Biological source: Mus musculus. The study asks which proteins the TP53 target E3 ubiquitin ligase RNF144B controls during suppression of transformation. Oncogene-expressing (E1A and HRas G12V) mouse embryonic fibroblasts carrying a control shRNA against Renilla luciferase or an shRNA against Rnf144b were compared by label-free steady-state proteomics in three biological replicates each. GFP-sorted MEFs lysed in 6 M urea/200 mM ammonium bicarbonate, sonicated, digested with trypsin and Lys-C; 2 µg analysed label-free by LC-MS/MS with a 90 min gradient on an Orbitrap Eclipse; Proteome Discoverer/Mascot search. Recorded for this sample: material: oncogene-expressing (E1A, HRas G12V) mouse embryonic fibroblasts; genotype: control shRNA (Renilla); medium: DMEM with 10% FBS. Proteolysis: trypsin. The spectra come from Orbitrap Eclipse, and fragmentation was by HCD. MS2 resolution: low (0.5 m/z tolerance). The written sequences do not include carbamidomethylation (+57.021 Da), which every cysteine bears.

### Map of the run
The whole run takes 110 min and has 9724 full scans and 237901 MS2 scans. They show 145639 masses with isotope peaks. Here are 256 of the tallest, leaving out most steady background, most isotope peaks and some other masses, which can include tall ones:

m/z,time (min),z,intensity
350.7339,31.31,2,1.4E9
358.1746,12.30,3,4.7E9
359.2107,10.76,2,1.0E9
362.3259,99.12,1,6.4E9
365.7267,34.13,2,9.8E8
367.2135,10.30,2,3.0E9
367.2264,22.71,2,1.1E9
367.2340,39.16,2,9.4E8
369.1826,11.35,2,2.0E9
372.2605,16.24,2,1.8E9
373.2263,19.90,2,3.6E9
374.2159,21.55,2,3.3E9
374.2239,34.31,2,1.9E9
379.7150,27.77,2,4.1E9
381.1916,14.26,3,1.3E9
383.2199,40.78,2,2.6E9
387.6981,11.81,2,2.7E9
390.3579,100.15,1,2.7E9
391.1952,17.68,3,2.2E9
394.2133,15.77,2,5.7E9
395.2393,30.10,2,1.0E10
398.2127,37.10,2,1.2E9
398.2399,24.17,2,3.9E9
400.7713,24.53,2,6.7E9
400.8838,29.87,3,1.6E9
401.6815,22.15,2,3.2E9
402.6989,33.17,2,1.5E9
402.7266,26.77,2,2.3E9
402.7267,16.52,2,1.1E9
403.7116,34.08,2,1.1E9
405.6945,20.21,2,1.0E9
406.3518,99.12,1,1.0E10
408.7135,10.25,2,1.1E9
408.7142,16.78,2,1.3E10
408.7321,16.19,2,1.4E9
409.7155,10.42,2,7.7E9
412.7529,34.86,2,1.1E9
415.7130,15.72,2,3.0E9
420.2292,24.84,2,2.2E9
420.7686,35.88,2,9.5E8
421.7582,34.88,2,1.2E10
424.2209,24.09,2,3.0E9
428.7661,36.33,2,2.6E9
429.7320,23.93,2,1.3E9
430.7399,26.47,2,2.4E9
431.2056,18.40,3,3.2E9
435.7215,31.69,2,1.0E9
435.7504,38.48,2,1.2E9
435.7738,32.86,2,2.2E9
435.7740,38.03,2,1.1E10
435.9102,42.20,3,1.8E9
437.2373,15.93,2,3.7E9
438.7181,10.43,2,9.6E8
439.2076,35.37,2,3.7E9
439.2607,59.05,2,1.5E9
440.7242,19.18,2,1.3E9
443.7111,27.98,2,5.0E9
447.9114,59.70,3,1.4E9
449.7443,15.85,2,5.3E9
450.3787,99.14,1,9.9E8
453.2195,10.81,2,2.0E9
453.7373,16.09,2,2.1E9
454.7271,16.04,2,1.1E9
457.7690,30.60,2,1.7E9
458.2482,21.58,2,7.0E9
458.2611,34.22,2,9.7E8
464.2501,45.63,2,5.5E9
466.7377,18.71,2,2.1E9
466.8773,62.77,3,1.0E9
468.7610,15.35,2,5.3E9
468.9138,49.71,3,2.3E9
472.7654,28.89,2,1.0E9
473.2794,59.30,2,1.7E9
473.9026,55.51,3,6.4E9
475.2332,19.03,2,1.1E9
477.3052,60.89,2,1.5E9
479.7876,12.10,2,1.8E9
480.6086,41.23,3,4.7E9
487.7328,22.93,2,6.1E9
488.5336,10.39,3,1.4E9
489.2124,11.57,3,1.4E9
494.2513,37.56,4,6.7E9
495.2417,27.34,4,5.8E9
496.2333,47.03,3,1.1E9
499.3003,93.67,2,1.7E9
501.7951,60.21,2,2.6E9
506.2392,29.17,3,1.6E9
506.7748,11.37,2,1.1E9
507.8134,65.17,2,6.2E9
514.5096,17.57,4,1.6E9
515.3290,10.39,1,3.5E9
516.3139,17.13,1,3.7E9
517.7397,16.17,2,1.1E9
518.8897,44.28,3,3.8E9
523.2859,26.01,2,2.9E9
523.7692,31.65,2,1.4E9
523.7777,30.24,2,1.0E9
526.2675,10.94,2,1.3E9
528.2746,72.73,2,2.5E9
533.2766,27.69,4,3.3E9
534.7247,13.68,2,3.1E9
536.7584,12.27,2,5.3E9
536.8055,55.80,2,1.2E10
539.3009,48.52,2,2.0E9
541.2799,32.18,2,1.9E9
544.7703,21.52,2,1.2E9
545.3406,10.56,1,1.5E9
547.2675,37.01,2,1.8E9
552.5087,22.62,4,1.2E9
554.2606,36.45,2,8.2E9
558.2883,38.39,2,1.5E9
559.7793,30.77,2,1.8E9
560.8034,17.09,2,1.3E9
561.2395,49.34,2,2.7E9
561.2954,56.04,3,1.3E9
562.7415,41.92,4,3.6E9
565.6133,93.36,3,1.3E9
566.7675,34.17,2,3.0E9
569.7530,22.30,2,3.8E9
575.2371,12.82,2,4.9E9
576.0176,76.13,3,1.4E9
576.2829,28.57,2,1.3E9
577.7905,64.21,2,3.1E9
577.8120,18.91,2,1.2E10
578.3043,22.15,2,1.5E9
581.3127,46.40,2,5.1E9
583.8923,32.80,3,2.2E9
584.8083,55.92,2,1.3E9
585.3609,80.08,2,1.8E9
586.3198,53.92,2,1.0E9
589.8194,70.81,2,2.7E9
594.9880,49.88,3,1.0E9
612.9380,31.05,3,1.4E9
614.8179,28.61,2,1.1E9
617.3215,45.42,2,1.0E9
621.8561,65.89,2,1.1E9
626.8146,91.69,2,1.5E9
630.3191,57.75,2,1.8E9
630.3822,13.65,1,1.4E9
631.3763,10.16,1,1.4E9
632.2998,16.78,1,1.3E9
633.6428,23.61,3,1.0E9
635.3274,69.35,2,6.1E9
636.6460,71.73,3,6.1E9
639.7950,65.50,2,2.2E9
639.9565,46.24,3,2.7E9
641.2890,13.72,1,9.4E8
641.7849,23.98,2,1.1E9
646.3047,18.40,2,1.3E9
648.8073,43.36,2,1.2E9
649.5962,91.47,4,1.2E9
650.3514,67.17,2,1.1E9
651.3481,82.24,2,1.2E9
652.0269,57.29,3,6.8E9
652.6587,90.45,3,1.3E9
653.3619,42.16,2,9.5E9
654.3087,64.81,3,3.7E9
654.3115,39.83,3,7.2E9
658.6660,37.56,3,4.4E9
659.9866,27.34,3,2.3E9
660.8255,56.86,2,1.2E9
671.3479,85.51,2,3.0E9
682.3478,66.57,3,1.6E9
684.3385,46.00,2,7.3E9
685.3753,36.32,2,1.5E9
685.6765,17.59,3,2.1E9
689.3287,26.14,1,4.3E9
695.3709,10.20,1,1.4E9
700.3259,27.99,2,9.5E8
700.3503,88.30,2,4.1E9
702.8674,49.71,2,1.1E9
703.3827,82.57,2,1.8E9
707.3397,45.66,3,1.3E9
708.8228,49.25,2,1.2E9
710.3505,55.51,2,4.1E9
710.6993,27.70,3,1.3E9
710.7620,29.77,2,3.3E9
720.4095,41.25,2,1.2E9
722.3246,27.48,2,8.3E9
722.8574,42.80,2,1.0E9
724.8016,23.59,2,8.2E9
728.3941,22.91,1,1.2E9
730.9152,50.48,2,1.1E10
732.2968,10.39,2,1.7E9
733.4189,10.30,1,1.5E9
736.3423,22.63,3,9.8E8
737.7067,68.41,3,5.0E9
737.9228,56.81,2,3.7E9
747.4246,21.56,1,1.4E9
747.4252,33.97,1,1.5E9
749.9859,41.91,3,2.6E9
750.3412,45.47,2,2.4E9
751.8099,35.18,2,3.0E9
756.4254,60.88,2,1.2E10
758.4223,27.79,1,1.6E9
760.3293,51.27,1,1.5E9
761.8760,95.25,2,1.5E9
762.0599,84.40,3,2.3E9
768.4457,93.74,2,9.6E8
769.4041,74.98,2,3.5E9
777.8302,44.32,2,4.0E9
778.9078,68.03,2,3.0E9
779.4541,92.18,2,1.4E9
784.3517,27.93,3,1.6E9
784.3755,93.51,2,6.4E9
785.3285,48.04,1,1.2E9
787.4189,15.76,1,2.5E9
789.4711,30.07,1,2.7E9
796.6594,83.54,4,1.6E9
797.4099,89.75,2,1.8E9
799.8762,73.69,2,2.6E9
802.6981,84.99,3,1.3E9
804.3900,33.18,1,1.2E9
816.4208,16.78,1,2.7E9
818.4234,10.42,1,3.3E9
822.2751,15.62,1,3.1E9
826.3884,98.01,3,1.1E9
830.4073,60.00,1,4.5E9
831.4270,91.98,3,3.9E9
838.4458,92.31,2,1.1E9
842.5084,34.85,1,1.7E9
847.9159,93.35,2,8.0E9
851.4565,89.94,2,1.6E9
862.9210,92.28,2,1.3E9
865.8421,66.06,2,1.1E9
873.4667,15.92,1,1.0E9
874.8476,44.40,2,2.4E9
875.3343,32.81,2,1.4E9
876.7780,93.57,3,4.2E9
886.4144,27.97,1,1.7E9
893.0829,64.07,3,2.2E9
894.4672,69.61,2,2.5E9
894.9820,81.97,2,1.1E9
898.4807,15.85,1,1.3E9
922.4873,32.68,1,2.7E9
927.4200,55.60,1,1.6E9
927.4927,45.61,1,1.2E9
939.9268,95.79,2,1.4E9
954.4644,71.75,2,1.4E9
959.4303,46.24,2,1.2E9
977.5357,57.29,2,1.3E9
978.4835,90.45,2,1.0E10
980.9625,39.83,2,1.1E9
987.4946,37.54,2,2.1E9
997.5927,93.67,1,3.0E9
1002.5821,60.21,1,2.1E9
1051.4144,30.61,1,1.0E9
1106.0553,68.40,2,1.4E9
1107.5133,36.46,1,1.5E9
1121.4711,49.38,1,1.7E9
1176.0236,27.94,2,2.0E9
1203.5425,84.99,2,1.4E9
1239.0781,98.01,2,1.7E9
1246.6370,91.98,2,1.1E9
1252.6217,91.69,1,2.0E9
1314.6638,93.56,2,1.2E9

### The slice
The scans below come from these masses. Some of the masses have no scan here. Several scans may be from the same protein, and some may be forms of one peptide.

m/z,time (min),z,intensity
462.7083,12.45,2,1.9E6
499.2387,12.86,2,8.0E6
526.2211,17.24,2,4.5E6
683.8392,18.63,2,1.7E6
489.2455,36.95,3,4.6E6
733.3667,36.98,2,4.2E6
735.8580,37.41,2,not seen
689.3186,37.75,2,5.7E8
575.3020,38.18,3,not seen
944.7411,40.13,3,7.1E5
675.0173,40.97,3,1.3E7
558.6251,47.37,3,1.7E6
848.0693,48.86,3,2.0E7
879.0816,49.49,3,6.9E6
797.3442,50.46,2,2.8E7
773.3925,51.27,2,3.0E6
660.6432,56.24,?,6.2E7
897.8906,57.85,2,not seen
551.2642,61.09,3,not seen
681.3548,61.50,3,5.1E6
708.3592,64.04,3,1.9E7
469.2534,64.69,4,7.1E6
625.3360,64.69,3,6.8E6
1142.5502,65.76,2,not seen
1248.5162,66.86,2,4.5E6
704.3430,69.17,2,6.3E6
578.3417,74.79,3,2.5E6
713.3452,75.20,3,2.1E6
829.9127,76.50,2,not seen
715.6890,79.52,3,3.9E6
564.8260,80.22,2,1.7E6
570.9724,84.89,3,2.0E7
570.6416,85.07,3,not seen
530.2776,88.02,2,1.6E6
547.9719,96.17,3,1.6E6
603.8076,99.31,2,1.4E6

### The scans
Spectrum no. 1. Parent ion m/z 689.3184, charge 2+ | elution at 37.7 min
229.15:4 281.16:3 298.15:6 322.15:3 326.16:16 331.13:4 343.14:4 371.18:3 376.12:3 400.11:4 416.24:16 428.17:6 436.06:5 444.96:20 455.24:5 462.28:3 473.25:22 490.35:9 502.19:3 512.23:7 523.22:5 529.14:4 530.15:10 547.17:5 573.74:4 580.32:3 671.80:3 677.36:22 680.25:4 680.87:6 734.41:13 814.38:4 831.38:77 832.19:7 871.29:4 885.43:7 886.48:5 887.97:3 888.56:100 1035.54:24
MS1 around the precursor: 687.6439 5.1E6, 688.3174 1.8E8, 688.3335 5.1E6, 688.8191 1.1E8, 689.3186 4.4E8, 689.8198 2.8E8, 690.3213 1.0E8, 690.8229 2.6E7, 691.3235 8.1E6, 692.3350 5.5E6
Assignments: b4 = 229.15; y2 = 322.15; b5-NH3 = 326.16; b5 = 343.14; y8++ = 416.24; y9++ = 444.96; a6 = 462.28; b6-NH3 = 473.25; b6 = 490.35; y4 = 523.22; b7-H2O = 529.14; b7-NH3 = 530.15; b7 = 547.17; y5 = 580.32; y6 = 677.36; y7 = 734.41; y8-NH3 = 814.38; y8 = 831.38; y8 iso1 = 832.19; y9 = 888.56; y10 = 1035.54
What it could be:
- GGGGNFGPGPGSNFR, probability 99%
Protein: Heterogeneous nuclear ribonucleoproteins A2/B1 (Hnrnpa2b1, O88569)

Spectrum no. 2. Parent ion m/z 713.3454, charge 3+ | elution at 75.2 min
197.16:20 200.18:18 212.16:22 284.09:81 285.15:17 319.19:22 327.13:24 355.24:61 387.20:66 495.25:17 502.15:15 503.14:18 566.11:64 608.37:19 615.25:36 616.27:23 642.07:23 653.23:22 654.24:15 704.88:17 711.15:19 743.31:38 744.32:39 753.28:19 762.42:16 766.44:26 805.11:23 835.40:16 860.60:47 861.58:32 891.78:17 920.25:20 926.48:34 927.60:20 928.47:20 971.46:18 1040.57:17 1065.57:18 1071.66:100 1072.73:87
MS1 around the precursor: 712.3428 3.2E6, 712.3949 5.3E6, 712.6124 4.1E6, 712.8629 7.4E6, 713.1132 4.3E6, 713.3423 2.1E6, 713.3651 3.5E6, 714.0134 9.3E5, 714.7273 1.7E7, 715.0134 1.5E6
Assignments: b6++ = 327.13; y3 or b4 = 387.20; y4 = 502.15; y15+++ = 608.37; y5 = 615.25; b11++ = 642.07; b6 = 653.23; y6 = 743.31; b13-H2O++ = 753.28; b13++ = 762.42; b7 = 766.44; b8 = 926.48; b8 iso1 = 927.60; y8 = 971.46
What it could be:
- SLDAHEICLQDIQLDPDR, probability 99%
Protein: GA-binding protein alpha chain (Gabpa, Q00422)

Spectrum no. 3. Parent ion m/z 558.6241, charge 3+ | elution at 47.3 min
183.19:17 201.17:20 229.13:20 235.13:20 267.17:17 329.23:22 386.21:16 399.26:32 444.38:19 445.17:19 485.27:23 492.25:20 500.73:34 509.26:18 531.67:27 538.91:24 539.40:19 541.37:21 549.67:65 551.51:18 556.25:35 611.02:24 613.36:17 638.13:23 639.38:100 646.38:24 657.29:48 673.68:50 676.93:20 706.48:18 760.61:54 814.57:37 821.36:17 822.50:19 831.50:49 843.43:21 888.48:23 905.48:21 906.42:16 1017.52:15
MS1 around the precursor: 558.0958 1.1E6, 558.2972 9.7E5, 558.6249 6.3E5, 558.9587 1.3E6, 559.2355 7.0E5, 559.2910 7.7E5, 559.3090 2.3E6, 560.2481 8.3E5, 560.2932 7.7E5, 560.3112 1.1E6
Assignments: y2-NH3 = 201.17; b6++ or y3-H2O = 329.23; b3 = 386.21; b4 = 485.27; y9++ = 509.26; b5-NH3 = 539.40; b5 = 556.25; b6-H2O = 639.38; y6 = 646.38; b6 = 657.29; y7 = 760.61; y8 = 831.50; b7 = 843.43; y9 = 1017.52
What it could be:
- RTQVATWANDALEAK, probability 99%
Protein: Probable RNA-binding protein 19 (Rbm19, Q8R3C6)

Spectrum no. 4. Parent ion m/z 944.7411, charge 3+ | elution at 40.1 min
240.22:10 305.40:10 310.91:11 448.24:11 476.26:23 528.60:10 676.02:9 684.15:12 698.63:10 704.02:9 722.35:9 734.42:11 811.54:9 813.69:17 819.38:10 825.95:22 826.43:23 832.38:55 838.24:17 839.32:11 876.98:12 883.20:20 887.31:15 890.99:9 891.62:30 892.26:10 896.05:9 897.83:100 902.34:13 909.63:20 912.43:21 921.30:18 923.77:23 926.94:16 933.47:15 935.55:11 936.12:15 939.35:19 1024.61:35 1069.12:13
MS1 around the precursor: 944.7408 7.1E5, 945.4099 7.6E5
Assignments: b3 = 240.22; a5 = 448.24; b5 = 476.26; y12++ = 813.69; y20+++ = 832.38; y6 = 838.24; y6 iso1 = 839.32; y22-H2O+++ = 891.62; b9 = 892.26; b17-H2O++ = 896.05; y22+++ = 897.83; y23+++ = 921.30; y7 = 1024.61
What it could be:
- AAPVHTGEEDAEETPHHWWTDTCR, probability 90%
Protein: Processing of 1, ribonuclease P/MRP family, (S. cerevisiae) (Pop1, Q8K205)

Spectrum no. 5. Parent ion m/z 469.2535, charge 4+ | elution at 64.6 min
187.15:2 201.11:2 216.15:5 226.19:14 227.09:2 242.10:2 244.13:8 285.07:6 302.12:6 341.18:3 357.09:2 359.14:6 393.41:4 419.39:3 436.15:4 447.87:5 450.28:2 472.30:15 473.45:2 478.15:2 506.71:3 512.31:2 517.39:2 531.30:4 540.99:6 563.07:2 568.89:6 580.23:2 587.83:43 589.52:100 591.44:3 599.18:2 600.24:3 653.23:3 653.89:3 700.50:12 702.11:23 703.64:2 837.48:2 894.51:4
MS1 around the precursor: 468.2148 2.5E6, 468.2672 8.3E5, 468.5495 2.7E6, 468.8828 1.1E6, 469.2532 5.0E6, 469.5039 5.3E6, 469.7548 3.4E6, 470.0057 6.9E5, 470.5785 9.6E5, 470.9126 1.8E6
Assignments: b3 = 357.09; y7++ = 419.39; y8++ = 447.87; y4 or b4 = 472.30; y9++ = 512.31; y10++ = 540.99; b11++ or y16+++ = 587.83; y11++ = 589.52; y6 = 700.50; y13++ or b13++ = 702.11; y7 = 837.48; y8 = 894.51
What it could be:
- LGWDPKPGEGHLDALLR, probability 99%
Protein: Puromycin-sensitive aminopeptidase (Npepps, Q11011)

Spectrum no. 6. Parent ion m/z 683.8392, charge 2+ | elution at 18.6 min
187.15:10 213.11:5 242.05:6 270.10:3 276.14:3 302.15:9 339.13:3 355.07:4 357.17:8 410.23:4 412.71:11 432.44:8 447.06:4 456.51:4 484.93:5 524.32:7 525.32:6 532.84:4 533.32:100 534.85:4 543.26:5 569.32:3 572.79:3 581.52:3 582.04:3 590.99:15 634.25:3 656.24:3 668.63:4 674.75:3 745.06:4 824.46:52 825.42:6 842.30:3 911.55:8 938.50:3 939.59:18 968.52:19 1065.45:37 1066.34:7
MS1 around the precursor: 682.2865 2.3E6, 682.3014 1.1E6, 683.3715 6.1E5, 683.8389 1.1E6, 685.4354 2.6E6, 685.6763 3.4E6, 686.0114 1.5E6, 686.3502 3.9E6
Assignments: b2 = 187.15; b3 = 302.15; y8++ = 412.71; y4 = 432.44; y9++ = 456.51; y10++ = 484.93; y11-H2O++ = 524.32; y11++ = 533.32; b6 = 543.26; y5 = 569.32; y12++ = 590.99; y6 = 656.24; y8 = 824.46; y8 iso1 = 825.42; y9 = 911.55; y10 = 968.52; y11 = 1065.45; y11 iso1 = 1066.34
What it could be:
- SVDPGSPASHSGLR, probability 99%
Protein: Na(+)/H(+) exchange regulatory cofactor NHE-RF2 (Nherf2, Q9JHL1)

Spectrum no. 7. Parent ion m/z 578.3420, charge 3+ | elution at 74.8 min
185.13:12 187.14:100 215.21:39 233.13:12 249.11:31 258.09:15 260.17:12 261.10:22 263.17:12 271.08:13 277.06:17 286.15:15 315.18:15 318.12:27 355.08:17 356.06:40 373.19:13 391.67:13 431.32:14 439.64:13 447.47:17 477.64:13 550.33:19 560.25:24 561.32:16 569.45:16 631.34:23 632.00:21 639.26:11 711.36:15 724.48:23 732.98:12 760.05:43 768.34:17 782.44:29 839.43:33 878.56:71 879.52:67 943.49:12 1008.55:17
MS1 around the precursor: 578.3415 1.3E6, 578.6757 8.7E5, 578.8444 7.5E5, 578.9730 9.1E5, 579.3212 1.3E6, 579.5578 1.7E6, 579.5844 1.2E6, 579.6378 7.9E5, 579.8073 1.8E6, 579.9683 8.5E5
Assignments: a2 = 187.14; b2 = 215.21; a3 = 258.09; y2 = 260.17; b3 = 286.15; y6++ = 356.06; y3 = 373.19; y8++ = 439.64; b12++ or y12++ = 631.34; y13++ or b7-H2O = 724.48; y14++ = 760.05; y8 = 878.56
What it could be:
- TLAWGVNLPAHTVIIK, probability 99%
Protein: U5 small nuclear ribonucleoprotein 200 kDa helicase (Snrnp200, Q6P4T2)

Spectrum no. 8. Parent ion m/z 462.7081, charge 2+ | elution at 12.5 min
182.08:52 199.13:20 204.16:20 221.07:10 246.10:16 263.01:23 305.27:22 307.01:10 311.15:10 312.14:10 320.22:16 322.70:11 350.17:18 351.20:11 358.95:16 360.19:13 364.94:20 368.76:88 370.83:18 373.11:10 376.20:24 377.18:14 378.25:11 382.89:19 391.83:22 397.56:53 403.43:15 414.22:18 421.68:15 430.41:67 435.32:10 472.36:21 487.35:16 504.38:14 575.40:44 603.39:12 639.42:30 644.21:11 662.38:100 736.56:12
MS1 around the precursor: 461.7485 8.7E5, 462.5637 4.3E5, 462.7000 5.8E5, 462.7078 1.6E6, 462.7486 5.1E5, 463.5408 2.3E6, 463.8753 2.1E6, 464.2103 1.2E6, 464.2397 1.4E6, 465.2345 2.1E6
Assignments: y2 = 204.16; b2 = 263.01; y3 = 305.27; b3 = 350.17; y4 = 376.20; y5 = 504.38; y6 = 575.40; y7 = 662.38
What it could be:
- DM(+15.99)SAQATGK, probability 99%
Protein: Alanine--tRNA ligase, cytoplasmic (Aars1, Q8BGQ7)

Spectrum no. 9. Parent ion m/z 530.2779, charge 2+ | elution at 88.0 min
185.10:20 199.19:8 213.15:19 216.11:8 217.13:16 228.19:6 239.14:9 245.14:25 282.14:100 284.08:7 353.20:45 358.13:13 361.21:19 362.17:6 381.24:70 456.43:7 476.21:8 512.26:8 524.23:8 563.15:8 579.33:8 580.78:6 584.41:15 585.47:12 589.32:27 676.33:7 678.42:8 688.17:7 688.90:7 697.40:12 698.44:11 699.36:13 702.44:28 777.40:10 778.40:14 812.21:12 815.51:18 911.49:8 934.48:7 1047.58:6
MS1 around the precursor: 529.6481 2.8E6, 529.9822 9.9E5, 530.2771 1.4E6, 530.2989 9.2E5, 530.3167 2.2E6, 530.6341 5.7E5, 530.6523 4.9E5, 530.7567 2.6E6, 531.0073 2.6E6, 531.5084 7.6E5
Assignments: a2 = 217.13; b2 = 245.14; b3 = 358.13; y2 = 361.21; y2 iso1 = 362.17; y3 = 476.21; b5 = 584.41; y4 = 589.32; b6 = 699.36; y5 = 702.44; y6 = 815.51
What it could be:
- DELLLDWR, probability 99%
Protein: Ubiquitin carboxyl-terminal hydrolase 19 (Usp19, Q3UJD6)

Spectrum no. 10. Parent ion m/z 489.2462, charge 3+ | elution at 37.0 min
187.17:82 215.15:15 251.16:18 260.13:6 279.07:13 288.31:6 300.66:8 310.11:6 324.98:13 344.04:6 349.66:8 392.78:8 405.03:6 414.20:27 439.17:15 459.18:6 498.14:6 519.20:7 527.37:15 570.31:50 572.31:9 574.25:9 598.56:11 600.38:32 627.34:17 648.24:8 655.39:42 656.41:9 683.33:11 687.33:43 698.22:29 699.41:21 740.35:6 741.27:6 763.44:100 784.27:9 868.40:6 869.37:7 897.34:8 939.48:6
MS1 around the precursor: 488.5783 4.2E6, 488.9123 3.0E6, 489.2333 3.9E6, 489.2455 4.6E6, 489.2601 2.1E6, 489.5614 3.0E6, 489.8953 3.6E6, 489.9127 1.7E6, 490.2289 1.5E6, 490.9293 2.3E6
Assignments: y2 = 187.17; b6++ = 349.66; y4 = 414.20; b4 = 498.14; y5 = 527.37; y6 = 598.56; y12++ = 600.38; b5 = 627.34; y7 = 655.39; y7 iso1 = 656.41; b6 = 698.22; b8 = 868.40; b9 = 939.48
What it could be:
- HECAEALGAIARPA, probability 99%
Protein: Deoxyhypusine hydroxylase (Dohh, Q99LN9)

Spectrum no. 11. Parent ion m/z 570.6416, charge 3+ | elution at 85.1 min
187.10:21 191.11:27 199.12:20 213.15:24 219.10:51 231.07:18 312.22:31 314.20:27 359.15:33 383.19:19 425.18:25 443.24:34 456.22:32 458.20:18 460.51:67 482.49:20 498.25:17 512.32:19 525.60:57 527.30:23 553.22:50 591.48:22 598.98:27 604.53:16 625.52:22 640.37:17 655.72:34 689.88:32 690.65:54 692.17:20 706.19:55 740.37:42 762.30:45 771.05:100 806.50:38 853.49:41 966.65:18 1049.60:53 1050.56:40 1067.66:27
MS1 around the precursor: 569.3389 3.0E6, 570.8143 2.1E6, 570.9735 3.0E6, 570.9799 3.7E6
Assignments: b2 = 187.10; y2 = 312.22; b4-H2O = 383.19; y4 = 456.22; y5 = 527.30; y11++ = 598.98; y6 = 640.37; y12++ = 655.72; y13++ = 706.19; y14++ = 762.30
What it could be:
- VSLTLADLEQLAGSHR, probability 99%
Protein: Nucleolar protein 8 (Nol8, Q3UHX0)

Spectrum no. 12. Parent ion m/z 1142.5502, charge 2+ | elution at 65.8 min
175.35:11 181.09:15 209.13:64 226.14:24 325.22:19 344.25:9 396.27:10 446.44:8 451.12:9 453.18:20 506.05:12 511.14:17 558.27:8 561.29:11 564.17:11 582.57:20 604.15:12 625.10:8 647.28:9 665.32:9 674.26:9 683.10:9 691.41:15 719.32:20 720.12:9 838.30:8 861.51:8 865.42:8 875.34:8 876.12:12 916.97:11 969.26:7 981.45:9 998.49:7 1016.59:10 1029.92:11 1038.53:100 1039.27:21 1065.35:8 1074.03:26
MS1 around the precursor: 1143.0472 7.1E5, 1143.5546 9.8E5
Assignments: y1 = 175.35; a2 = 181.09; b2 = 209.13; y3 = 453.18; b6 = 604.15; y5-NH3 = 674.26; y5 or a7 = 691.41; b7 = 719.32; b7 iso1 = 720.12; y6 = 838.30; a9 = 875.34; y7 = 969.26; b10-H2O = 998.49; b10 = 1016.59; y18++ = 1038.53; y19++ = 1074.03
What it could be:
- HAPQVADAILGNQMFTHYDR, probability 99%
Protein: Clathrin heavy chain 1 (Cltc, Q68FD5)

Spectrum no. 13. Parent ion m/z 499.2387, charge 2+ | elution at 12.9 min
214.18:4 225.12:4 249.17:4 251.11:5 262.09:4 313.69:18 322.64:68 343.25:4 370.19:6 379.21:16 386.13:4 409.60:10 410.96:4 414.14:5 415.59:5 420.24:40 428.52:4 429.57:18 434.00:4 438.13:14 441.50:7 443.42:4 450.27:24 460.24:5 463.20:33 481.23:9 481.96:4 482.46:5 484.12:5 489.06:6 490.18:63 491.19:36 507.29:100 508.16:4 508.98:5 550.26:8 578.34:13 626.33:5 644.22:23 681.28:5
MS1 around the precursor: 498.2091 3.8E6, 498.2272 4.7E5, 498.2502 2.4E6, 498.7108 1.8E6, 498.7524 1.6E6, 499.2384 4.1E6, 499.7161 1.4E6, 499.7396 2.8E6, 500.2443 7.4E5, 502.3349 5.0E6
Assignments: y2 = 262.09; y6-H2O++ = 313.69; y6++ = 322.64; y7++ = 379.21; y4 = 420.24; precursor-H2O++ = 490.18; y5 = 507.29; y5 iso1 = 508.16; b5 = 578.34; y6-H2O = 626.33; y6 = 644.22
What it could be:
- (-17.03)-QELHSGTSR, probability 99%
Protein: Processing of 1, ribonuclease P/MRP family, (S. cerevisiae) (Pop1, Q8K205)

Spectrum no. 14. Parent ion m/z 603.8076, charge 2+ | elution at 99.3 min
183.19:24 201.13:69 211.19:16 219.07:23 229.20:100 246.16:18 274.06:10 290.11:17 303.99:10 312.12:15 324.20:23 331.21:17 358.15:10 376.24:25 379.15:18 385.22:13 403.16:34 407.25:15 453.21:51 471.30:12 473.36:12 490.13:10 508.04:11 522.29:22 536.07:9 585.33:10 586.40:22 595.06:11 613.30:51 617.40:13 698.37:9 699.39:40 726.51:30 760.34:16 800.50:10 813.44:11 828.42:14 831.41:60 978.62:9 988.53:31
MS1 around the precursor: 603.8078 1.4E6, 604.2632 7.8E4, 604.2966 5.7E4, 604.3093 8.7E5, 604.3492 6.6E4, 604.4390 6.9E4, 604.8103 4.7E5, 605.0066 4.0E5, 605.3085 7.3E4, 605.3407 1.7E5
Assignments: a2 = 201.13; b2-H2O = 211.19; y2 = 219.07; b2 = 229.20; b3-H2O = 358.15; b3 = 376.24; y3 = 379.15; b4 = 473.36; y4-H2O = 490.13; y4 = 508.04; b5 = 586.40; precursor-H2O++ = 595.06; b6 = 699.39; y7-H2O = 813.44; b7 = 828.42; y7 = 831.41; y8 = 978.62; b8 = 988.53
What it could be:
- DLFPLLECLS, probability 99%
Protein: Transportin-1 (Tnpo1, Q8BFY9) (or a close relative)

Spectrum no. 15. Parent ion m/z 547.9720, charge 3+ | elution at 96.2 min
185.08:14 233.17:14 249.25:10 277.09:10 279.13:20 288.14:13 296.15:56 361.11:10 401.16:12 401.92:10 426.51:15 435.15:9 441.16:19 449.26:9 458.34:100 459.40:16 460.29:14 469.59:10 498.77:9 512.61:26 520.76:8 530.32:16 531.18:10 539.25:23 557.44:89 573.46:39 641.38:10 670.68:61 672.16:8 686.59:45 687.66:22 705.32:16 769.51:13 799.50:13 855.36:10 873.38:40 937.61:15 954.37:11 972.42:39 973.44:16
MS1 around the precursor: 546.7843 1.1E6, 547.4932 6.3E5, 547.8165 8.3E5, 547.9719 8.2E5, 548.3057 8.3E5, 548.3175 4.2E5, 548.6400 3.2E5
Assignments: y2 = 288.14; y3 = 401.16; y4 = 458.34; y4 iso1 = 459.40; y9++ = 469.59; y5 = 557.44; b7 = 705.32; y7 = 769.51; b9-H2O = 855.36; b9 = 873.38; y9 = 937.61; b10 = 972.42; b10 iso1 = 973.44
What it could be:
- N(+0.98)AGTCLSPAVIVGLLR, probability 95%
Protein: D-3-phosphoglycerate dehydrogenase (Phgdh, Q61753)

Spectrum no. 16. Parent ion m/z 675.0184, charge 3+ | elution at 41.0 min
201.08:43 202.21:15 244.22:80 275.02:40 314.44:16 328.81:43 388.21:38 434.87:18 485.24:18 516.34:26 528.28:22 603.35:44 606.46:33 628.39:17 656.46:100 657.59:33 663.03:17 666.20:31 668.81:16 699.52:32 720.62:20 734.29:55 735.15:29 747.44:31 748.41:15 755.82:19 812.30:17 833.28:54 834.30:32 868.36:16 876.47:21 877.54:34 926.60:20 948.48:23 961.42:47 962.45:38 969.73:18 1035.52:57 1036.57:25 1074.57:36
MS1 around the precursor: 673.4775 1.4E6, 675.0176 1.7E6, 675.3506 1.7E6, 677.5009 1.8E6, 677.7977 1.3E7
Assignments: y2 or b2 = 244.22; b5++ = 328.81; b7++ = 434.87; b8++ = 485.24; b4 = 528.28; b10++ = 606.46; a5 = 628.39; b5 = 656.46; b5 iso1 = 657.59; b11++ = 663.03; y7 = 699.52; b12++ = 720.62; b13++ = 755.82; b7 = 868.36; y9 = 926.60; b8 = 969.73
What it could be:
- RSHFQPDTQNLDAVAVPK, probability 99%
Protein: Ribosomal RNA processing protein 1 homolog B (Rrp1b, Q91YK2)

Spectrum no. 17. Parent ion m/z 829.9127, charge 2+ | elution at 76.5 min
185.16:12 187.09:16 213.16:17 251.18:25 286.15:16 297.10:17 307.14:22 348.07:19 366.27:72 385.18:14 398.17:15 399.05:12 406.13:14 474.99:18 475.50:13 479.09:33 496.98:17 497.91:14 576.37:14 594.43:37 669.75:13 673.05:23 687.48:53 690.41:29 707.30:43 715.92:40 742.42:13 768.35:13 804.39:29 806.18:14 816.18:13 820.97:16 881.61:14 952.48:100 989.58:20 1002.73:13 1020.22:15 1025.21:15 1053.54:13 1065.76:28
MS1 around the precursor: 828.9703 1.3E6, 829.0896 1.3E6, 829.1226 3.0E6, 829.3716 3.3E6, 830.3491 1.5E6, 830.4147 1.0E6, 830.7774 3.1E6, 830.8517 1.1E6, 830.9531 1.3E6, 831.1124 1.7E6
Assignments: y2 = 307.14; b3-H2O = 348.07; b3 = 366.27; y3 = 406.13; b4 = 479.09; b9++ = 496.98; b5-H2O = 576.37; b5 = 594.43; b6 = 707.30; y12++ = 715.92; y6 = 768.35; b7 = 804.39; precursor-H2O++ = 820.97; y8 = 952.48; y9 = 1065.76
What it could be:
- DIHLDLPSTNFVCK, probability 99%
Protein: Protein SON (Son, Q9QX47)

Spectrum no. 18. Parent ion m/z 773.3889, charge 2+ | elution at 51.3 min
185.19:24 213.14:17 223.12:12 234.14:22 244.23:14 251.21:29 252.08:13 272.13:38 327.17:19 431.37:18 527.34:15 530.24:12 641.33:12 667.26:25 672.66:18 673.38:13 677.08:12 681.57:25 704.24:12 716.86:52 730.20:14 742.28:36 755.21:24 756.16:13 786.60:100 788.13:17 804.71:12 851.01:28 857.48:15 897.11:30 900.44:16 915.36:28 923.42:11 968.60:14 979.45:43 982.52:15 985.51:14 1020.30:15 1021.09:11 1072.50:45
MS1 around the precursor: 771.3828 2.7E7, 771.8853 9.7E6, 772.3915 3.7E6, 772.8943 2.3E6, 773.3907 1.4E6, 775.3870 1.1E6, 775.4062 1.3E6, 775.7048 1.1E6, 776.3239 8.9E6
Assignments: a2 = 185.19; b2 = 213.14; b3 = 327.17; y3 = 431.37; y4 = 530.24; y11++ = 667.26; y12++ = 716.86; y6 = 742.28; y7 = 857.48; y8 = 985.51; y9 = 1072.50
What it could be:
- IVNFSQDPDVHFK, probability 99%
Protein: Clathrin heavy chain 1 (Cltc, Q68FD5)

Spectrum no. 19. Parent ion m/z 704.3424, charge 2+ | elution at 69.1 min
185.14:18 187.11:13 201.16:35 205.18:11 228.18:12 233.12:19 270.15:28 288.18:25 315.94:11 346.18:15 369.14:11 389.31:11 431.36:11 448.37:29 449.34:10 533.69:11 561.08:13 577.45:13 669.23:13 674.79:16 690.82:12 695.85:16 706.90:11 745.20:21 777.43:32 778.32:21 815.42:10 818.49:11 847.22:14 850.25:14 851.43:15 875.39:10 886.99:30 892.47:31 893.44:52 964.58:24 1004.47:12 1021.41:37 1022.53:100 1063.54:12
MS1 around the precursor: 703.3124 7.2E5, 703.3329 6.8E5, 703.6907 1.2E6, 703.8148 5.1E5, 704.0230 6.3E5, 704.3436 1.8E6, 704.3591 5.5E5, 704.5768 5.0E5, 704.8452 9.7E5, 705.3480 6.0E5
Assignments: b2 = 201.16; b3-H2O = 270.15; b3 or y2 = 288.18; y6++ = 389.31; y3 = 448.37; y3 iso1 = 449.34; y9++ = 561.08; y4 = 577.45; y6 = 777.43; y6 iso1 = 778.32; y7-NH3 = 875.39; y7 = 892.47; y8-NH3 = 1004.47; y8 = 1021.41
What it could be:
- SLSVEDSLECLR, probability 98%
Protein: Clathrin heavy chain 1 (Cltc, Q68FD5)

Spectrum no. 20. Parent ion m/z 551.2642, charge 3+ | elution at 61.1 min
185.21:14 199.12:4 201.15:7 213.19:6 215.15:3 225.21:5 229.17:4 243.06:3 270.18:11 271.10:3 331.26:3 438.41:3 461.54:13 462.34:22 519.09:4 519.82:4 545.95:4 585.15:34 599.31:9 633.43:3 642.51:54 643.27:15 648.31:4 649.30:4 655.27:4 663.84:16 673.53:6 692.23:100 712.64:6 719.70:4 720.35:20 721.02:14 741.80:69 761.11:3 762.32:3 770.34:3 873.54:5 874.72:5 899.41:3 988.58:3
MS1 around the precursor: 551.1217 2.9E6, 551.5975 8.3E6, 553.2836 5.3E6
Assignments: b4++ = 185.21; b3 = 270.18; y2 = 331.26; y7++ or y11+++ = 461.54; y9++ = 585.15; y10++ = 642.51; y11++ = 692.23; y12++ = 741.80; b8-NH3 = 770.34
What it could be:
- GLVVDMN(+0.98)GFEEERR, probability 90%
Protein: Alanine--tRNA ligase, cytoplasmic (Aars1, Q8BGQ7)

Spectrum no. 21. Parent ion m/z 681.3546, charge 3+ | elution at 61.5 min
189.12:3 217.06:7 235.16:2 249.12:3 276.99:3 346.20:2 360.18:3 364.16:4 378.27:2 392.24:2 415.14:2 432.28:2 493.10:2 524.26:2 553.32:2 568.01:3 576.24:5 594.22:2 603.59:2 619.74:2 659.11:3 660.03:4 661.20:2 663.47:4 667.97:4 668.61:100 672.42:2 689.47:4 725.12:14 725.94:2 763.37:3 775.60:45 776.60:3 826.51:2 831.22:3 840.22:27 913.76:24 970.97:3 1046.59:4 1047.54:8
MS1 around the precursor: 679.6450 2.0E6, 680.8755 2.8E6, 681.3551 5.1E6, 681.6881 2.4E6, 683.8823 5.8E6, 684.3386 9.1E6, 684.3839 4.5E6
Assignments: a2 = 189.12; b2 = 217.06; b3-H2O = 346.20; b3 = 364.16; y3 = 432.28; b4 = 493.10; b5-H2O = 576.24; b5 = 594.22; y11++ = 668.61; y12++ = 725.12; y13++ = 775.60; y7 = 826.51; y14++ = 840.22; y15++ = 913.76; y16++ = 970.97
What it could be:
- TDFETIPQQRPIALPCR, probability 99%
Protein: Protein FAM221A (Fam221a, Q8C790)

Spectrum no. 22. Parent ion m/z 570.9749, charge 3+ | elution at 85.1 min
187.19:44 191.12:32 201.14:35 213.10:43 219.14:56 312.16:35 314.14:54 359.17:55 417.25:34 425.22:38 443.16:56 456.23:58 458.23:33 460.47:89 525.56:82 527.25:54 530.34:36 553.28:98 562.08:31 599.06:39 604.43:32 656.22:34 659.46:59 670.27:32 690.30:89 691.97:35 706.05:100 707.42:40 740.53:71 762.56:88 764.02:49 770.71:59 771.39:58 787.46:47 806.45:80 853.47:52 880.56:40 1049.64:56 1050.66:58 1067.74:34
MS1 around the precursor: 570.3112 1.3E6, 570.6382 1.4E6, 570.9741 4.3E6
Against scan 11, the neutral mass is about 1.00 Da heavier. The peaks in common include that scan's b2, y2, y4, y5 and y12++.
Assignments: b2 = 187.19; y2 = 312.16; y4 = 456.23; y5 = 527.25; y12++ = 656.22; y15++ = 806.45
What it could be:
- VSLTLADLEQ(+0.98)LAGSHR, probability 50%
- VSLTLADLEQLAGSHR selected as M+1, probability 30%
- another sequence or form, probability 20%
The 1 Da shift has two readings: isotope or deamidation.
Protein: Nucleolar protein 8 (Nol8, Q3UHX0), if the peptide is right

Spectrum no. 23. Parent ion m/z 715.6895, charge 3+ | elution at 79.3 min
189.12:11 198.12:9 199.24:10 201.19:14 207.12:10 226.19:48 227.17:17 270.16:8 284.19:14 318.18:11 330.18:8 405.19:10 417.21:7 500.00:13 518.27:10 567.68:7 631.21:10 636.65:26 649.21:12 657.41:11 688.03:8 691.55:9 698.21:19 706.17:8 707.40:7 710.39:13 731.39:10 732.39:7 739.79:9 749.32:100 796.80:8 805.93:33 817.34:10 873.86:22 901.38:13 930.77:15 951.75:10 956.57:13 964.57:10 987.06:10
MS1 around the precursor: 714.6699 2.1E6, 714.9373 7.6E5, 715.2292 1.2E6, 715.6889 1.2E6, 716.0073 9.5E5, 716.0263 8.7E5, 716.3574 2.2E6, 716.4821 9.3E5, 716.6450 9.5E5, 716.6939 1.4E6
Assignments: b2 = 189.12; y2 = 284.19; b3-H2O = 318.18; b4-H2O = 405.19; b5-H2O = 518.27; y11++ = 636.65; y5 = 657.41; y13++ = 749.32; b16++ = 873.86; y7 = 901.38
What it could be:
- TSFSLLPQPSSVMLEEDHK, probability 90%
Protein: Zinc finger CCHC domain-containing protein 8 (Zcchc8, Q9CYA6)

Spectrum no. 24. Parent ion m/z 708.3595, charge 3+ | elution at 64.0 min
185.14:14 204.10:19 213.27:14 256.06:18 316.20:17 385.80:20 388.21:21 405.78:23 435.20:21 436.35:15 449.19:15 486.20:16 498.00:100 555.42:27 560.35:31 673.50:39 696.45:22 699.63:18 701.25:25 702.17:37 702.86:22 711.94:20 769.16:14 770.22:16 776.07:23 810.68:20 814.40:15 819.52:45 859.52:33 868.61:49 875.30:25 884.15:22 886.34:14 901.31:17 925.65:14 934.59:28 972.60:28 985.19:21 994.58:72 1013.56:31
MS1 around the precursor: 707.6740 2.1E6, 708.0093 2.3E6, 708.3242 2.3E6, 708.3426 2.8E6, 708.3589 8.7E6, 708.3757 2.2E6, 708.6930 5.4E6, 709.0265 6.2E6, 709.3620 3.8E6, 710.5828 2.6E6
Assignments: b3 = 256.06; y3 = 388.21; y7++ = 405.78; y8++ = 449.19; b5 = 486.20; y9++ = 498.00; y10++ or b6-H2O = 555.42; y5 = 560.35; y6 = 673.50; b8 = 701.25; y13++ = 711.94; y15++ = 776.07; y7 or y16-H2O++ = 810.68; b9 = 814.40; y16++ = 819.52; b18-H2O++ = 859.52; b18++ = 868.61; y17++ = 884.15; b10 = 901.31; y18++ = 934.59; y19++ = 985.19; y9 = 994.58; y20++ = 1013.56
What it could be:
- PGTTESGALSLDPSHIGDLQK, probability 99%
Protein: FMR1-interacting protein NUFIP2 (Nufip2, Q5F2E7)

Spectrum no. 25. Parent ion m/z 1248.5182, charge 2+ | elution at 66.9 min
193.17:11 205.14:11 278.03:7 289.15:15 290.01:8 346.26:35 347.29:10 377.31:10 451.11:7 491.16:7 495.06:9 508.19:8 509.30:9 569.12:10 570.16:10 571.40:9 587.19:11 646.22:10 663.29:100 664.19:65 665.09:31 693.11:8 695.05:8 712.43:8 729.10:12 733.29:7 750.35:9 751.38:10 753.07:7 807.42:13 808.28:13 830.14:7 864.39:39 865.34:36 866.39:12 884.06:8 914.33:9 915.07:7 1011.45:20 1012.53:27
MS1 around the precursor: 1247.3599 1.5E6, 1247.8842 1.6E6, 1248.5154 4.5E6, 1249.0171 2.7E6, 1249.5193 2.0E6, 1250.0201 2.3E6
Assignments: b2 = 205.14; y3 = 289.15; y4 = 346.26; y5-H2O = 491.16; y5 = 509.30; y7-NH3 = 646.22; y7 = 663.29; b7 = 712.43; y8-NH3 = 733.29; y8 = 750.35; b8-H2O = 751.38; y9 = 807.42; y10 = 864.39; y21-H2O++ = 884.06; b9-H2O = 914.33; y11 = 1011.45
What it could be:
- GFGDGYN(+0.98)GYGGGPGGGNFGGSPGYGGGR, probability 35%
- another sequence or form, probability 65%
Protein: Heterogeneous nuclear ribonucleoproteins A2/B1 (Hnrnpa2b1, O88569), if the peptide is right

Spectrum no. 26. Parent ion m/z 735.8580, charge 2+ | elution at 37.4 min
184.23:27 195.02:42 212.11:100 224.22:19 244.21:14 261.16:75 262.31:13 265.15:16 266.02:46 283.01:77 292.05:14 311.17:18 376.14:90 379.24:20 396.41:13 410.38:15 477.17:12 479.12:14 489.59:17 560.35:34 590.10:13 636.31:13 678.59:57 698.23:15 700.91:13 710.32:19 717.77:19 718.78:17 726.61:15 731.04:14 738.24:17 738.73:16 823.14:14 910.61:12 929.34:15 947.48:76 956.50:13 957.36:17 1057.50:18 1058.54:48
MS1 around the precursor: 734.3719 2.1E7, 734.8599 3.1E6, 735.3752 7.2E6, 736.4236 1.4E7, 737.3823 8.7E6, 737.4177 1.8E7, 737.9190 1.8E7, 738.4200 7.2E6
Assignments: a2 = 184.23; b2-NH3 = 195.02; b2 = 212.11; y2-NH3 = 244.21; y2 = 261.16; b3-H2O = 265.15; b3 = 283.01; y3 = 376.14; b4-NH3 = 379.24; y5 = 560.35; b6-NH3 = 636.31; y8 = 947.48; y9-H2O = 1057.50
What it could be:
- NPALQEEEALN(+0.98)NK, probability 85%
- NPALQEEEALNN(+0.98)K, probability 10%
Positional isomers that this scan does not fully resolve.
Protein: CST complex subunit STN1 (Stn1, Q8K2X3)

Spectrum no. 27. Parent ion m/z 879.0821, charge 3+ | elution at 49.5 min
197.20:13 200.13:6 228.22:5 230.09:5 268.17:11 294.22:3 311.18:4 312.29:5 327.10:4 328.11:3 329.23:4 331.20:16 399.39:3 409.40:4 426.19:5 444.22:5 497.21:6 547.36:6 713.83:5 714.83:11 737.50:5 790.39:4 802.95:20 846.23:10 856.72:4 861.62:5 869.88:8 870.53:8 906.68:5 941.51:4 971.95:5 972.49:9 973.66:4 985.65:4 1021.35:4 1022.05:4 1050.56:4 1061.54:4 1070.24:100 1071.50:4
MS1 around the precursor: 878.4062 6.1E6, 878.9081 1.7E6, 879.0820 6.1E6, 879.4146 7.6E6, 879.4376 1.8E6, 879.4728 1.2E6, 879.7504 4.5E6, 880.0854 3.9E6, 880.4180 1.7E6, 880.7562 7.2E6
Assignments: y2-H2O = 228.22; b2 = 230.09; b3 = 327.10; b4 = 426.19; b5 = 497.21; y21+++ = 802.95; y16++ = 971.95; y8 = 972.49; y8 iso1 = 973.66; y18++ = 1070.24
What it could be:
- NDPVAPVMVQDRDPEPEQEDQVK, probability 90%
Protein: Ubiquitin carboxyl-terminal hydrolase 19 (Usp19, Q3UJD6)

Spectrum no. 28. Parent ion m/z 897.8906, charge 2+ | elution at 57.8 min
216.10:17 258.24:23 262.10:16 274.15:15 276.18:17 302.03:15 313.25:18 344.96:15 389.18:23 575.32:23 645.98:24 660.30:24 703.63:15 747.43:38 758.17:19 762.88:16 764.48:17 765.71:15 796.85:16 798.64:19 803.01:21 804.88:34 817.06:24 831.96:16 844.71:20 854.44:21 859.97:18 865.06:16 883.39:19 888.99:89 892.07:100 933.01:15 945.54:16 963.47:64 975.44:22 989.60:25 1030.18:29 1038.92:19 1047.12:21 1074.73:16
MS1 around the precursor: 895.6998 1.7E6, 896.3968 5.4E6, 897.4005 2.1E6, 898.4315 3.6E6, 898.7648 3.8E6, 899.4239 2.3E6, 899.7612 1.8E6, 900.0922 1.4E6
Assignments: y2-H2O = 258.24; a2 = 274.15; y2 = 276.18; b2 = 302.03; b3 = 389.18; b5 = 575.32; y5 = 660.30; y13++ = 747.43; y14++ = 804.88; precursor-H2O++ = 888.99; y8-H2O = 945.54; y8 = 963.47
What it could be:
- WDSDAAWGMDRVEEK, probability 99%
Protein: ADP-ribosylation factor GTPase-activating protein 2 (Arfgap2, Q99K28)

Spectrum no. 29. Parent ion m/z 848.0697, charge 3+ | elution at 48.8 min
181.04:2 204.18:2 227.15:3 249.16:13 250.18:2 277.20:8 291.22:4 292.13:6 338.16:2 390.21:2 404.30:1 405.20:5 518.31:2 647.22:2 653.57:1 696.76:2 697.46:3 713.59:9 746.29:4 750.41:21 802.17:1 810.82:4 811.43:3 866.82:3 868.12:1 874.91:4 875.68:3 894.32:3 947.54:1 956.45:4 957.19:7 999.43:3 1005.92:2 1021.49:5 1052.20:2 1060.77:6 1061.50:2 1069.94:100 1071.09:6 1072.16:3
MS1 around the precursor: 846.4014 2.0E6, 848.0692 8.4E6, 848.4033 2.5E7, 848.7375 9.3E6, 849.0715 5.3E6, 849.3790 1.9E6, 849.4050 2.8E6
Assignments: a2 = 249.16; b2 = 277.20; y3 = 291.22; b3 = 405.20; y18+++ = 713.59; y13++ = 746.29; y19-H2O+++ or y19-NH3+++ = 750.41; y15++ = 874.91; y16++ = 956.45; b17++ or y18++ = 1069.94
What it could be:
- LYQPEYQEVSTEEQREEISGK, probability 99%
Protein: Hypoxia up-regulated protein 1 (Hyou1, Q9JKR6)

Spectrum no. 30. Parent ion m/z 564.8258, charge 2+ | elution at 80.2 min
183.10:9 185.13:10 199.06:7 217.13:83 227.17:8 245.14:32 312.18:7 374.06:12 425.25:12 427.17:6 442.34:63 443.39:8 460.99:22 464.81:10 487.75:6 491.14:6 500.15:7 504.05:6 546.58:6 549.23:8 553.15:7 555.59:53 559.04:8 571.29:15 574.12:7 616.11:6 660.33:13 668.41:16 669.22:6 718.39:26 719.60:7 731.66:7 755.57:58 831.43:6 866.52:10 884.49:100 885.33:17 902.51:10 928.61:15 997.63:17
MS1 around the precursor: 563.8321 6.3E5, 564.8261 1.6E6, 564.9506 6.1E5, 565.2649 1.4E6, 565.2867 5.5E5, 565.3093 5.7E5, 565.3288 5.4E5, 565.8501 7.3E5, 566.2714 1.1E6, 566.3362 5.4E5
Assignments: a2 = 217.13; b2-H2O = 227.17; b2 = 245.14; b3 = 374.06; y4-NH3 = 425.25; y4 = 442.34; y4 iso1 = 443.39; b4 = 460.99; b5 = 574.12; y6 = 668.41; y6 iso1 = 669.22; y7 = 755.57; y8-H2O = 866.52; y8 = 884.49; y8 iso1 = 885.33; y9 = 997.63
What it could be:
- MLESLLPGIR, probability 99%
Protein: Puromycin-sensitive aminopeptidase (Npepps, Q11011)

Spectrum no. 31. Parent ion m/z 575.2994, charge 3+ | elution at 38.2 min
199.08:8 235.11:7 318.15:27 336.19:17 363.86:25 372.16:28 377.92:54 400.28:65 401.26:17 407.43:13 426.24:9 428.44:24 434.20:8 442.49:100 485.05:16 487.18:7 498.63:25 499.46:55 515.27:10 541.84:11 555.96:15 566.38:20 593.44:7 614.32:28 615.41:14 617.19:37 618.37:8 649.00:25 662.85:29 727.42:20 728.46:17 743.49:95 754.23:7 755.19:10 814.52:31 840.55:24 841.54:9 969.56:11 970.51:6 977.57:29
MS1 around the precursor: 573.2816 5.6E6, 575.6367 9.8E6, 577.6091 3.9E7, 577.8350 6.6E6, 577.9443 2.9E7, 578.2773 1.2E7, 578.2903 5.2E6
Assignments: no ion series assigned
What it could be: no peptide assigned

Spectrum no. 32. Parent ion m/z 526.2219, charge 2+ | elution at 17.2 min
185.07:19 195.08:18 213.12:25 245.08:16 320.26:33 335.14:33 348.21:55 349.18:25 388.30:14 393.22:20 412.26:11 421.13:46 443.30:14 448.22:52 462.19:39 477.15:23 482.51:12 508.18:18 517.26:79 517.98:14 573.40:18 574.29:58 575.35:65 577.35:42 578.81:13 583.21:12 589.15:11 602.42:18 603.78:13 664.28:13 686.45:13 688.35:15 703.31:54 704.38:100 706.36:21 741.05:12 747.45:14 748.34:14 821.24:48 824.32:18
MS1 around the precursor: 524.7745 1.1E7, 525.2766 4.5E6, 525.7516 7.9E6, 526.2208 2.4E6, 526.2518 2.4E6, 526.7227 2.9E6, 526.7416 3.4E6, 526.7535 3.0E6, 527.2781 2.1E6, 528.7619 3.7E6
Assignments: b2-H2O = 213.12; y2 = 335.14; y3 = 448.22; y7++ = 462.19; precursor-H2O++ = 517.26; y4 = 577.35; y5-H2O = 688.35; y5 = 706.36; y6 = 821.24
What it could be:
- ETDEELCR, probability 99%
Protein: Na(+)/H(+) exchange regulatory cofactor NHE-RF2 (Nherf2, Q9JHL1)

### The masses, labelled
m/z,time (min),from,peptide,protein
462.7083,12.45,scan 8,DM(+15.99)SAQATGK,Aars1
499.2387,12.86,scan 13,(-17.03)-QELHSGTSR,Pop1
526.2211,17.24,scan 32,ETDEELCR,Nherf2
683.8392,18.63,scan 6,SVDPGSPASHSGLR,Nherf2
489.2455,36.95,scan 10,HECAEALGAIARPA,Dohh
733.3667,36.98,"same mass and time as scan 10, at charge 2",HECAEALGAIARPA,Dohh
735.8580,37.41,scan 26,NPALQEEEALN(+0.98)NK (site uncertain),Stn1
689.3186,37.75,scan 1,GGGGNFGPGPGSNFR,Hnrnpa2b1
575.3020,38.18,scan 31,unassigned,-
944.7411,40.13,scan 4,AAPVHTGEEDAEETPHHWWTDTCR,Pop1
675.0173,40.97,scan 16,RSHFQPDTQNLDAVAVPK,Rrp1b
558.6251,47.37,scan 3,RTQVATWANDALEAK,Rbm19
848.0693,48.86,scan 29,LYQPEYQEVSTEEQREEISGK,Hyou1
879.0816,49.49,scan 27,NDPVAPVMVQDRDPEPEQEDQVK,Usp19
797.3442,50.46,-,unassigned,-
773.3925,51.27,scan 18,IVNFSQDPDVHFK,Cltc
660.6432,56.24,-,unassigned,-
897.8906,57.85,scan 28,WDSDAAWGMDRVEEK,Arfgap2
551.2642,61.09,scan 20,GLVVDMN(+0.98)GFEEERR,Aars1
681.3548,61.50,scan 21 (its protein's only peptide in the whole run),TDFETIPQQRPIALPCR,Fam221a (rests on one peptide)
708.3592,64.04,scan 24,PGTTESGALSLDPSHIGDLQK,Nufip2
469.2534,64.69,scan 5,LGWDPKPGEGHLDALLR,Npepps
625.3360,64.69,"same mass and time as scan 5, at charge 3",LGWDPKPGEGHLDALLR,Npepps
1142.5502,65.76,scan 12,HAPQVADAILGNQMFTHYDR,Cltc
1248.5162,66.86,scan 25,GFGDGYN(+0.98)GYGGGPGGGNFGGSPGYGGGR (only a guess),"Hnrnpa2b1, if the peptide is right"
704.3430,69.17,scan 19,SLSVEDSLECLR,Cltc
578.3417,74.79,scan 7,TLAWGVNLPAHTVIIK,Snrnp200
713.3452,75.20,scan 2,SLDAHEICLQDIQLDPDR,Gabpa
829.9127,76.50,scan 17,DIHLDLPSTNFVCK,Son
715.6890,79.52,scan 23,TSFSLLPQPSSVMLEEDHK,Zcchc8
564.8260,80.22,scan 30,MLESLLPGIR,Npepps
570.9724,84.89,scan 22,VSLTLADLEQ(+0.98)LAGSHR (uncertain),"Nol8, if the peptide is right"
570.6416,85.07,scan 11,VSLTLADLEQLAGSHR,Nol8
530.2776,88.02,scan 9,DELLLDWR,Usp19
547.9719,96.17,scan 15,N(+0.98)AGTCLSPAVIVGLLR,Phgdh
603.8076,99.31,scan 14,DLFPLLECLS,Tnpo1 (or a close relative)

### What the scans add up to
- Scans 4 and 13: 2 peptides of Processing of 1, ribonuclease P/MRP family, (S. cerevisiae) (Pop1, Q8K205). These scans cover residues 47-55 and 449-472 of its 1045 residues.
- Scans 5 and 30: 2 peptides of Puromycin-sensitive aminopeptidase (Npepps, Q11011). These scans cover residues 598-607 and 691-707 of its 920 residues.
- Scans 6 and 32: 2 peptides of Na(+)/H(+) exchange regulatory cofactor NHE-RF2 (Nherf2, Q9JHL1). These scans cover residues 91-98 and 178-191 of its 337 residues.
- Scans 8 and 20: 2 peptides of Alanine--tRNA ligase, cytoplasmic (Aars1, Q8BGQ7). These scans cover residues 433-446 and 935-943 of its 968 residues.
- Scans 9 and 27: 2 peptides of Ubiquitin carboxyl-terminal hydrolase 19 (Usp19, Q3UJD6). These scans cover residues 52-59 and 278-300 of its 1360 residues.
- Scans 12, 18 and 19: 3 peptides of Clathrin heavy chain 1 (Cltc, Q68FD5). These scans cover residues 591-610, 657-668 and 718-730 of its 1675 residues.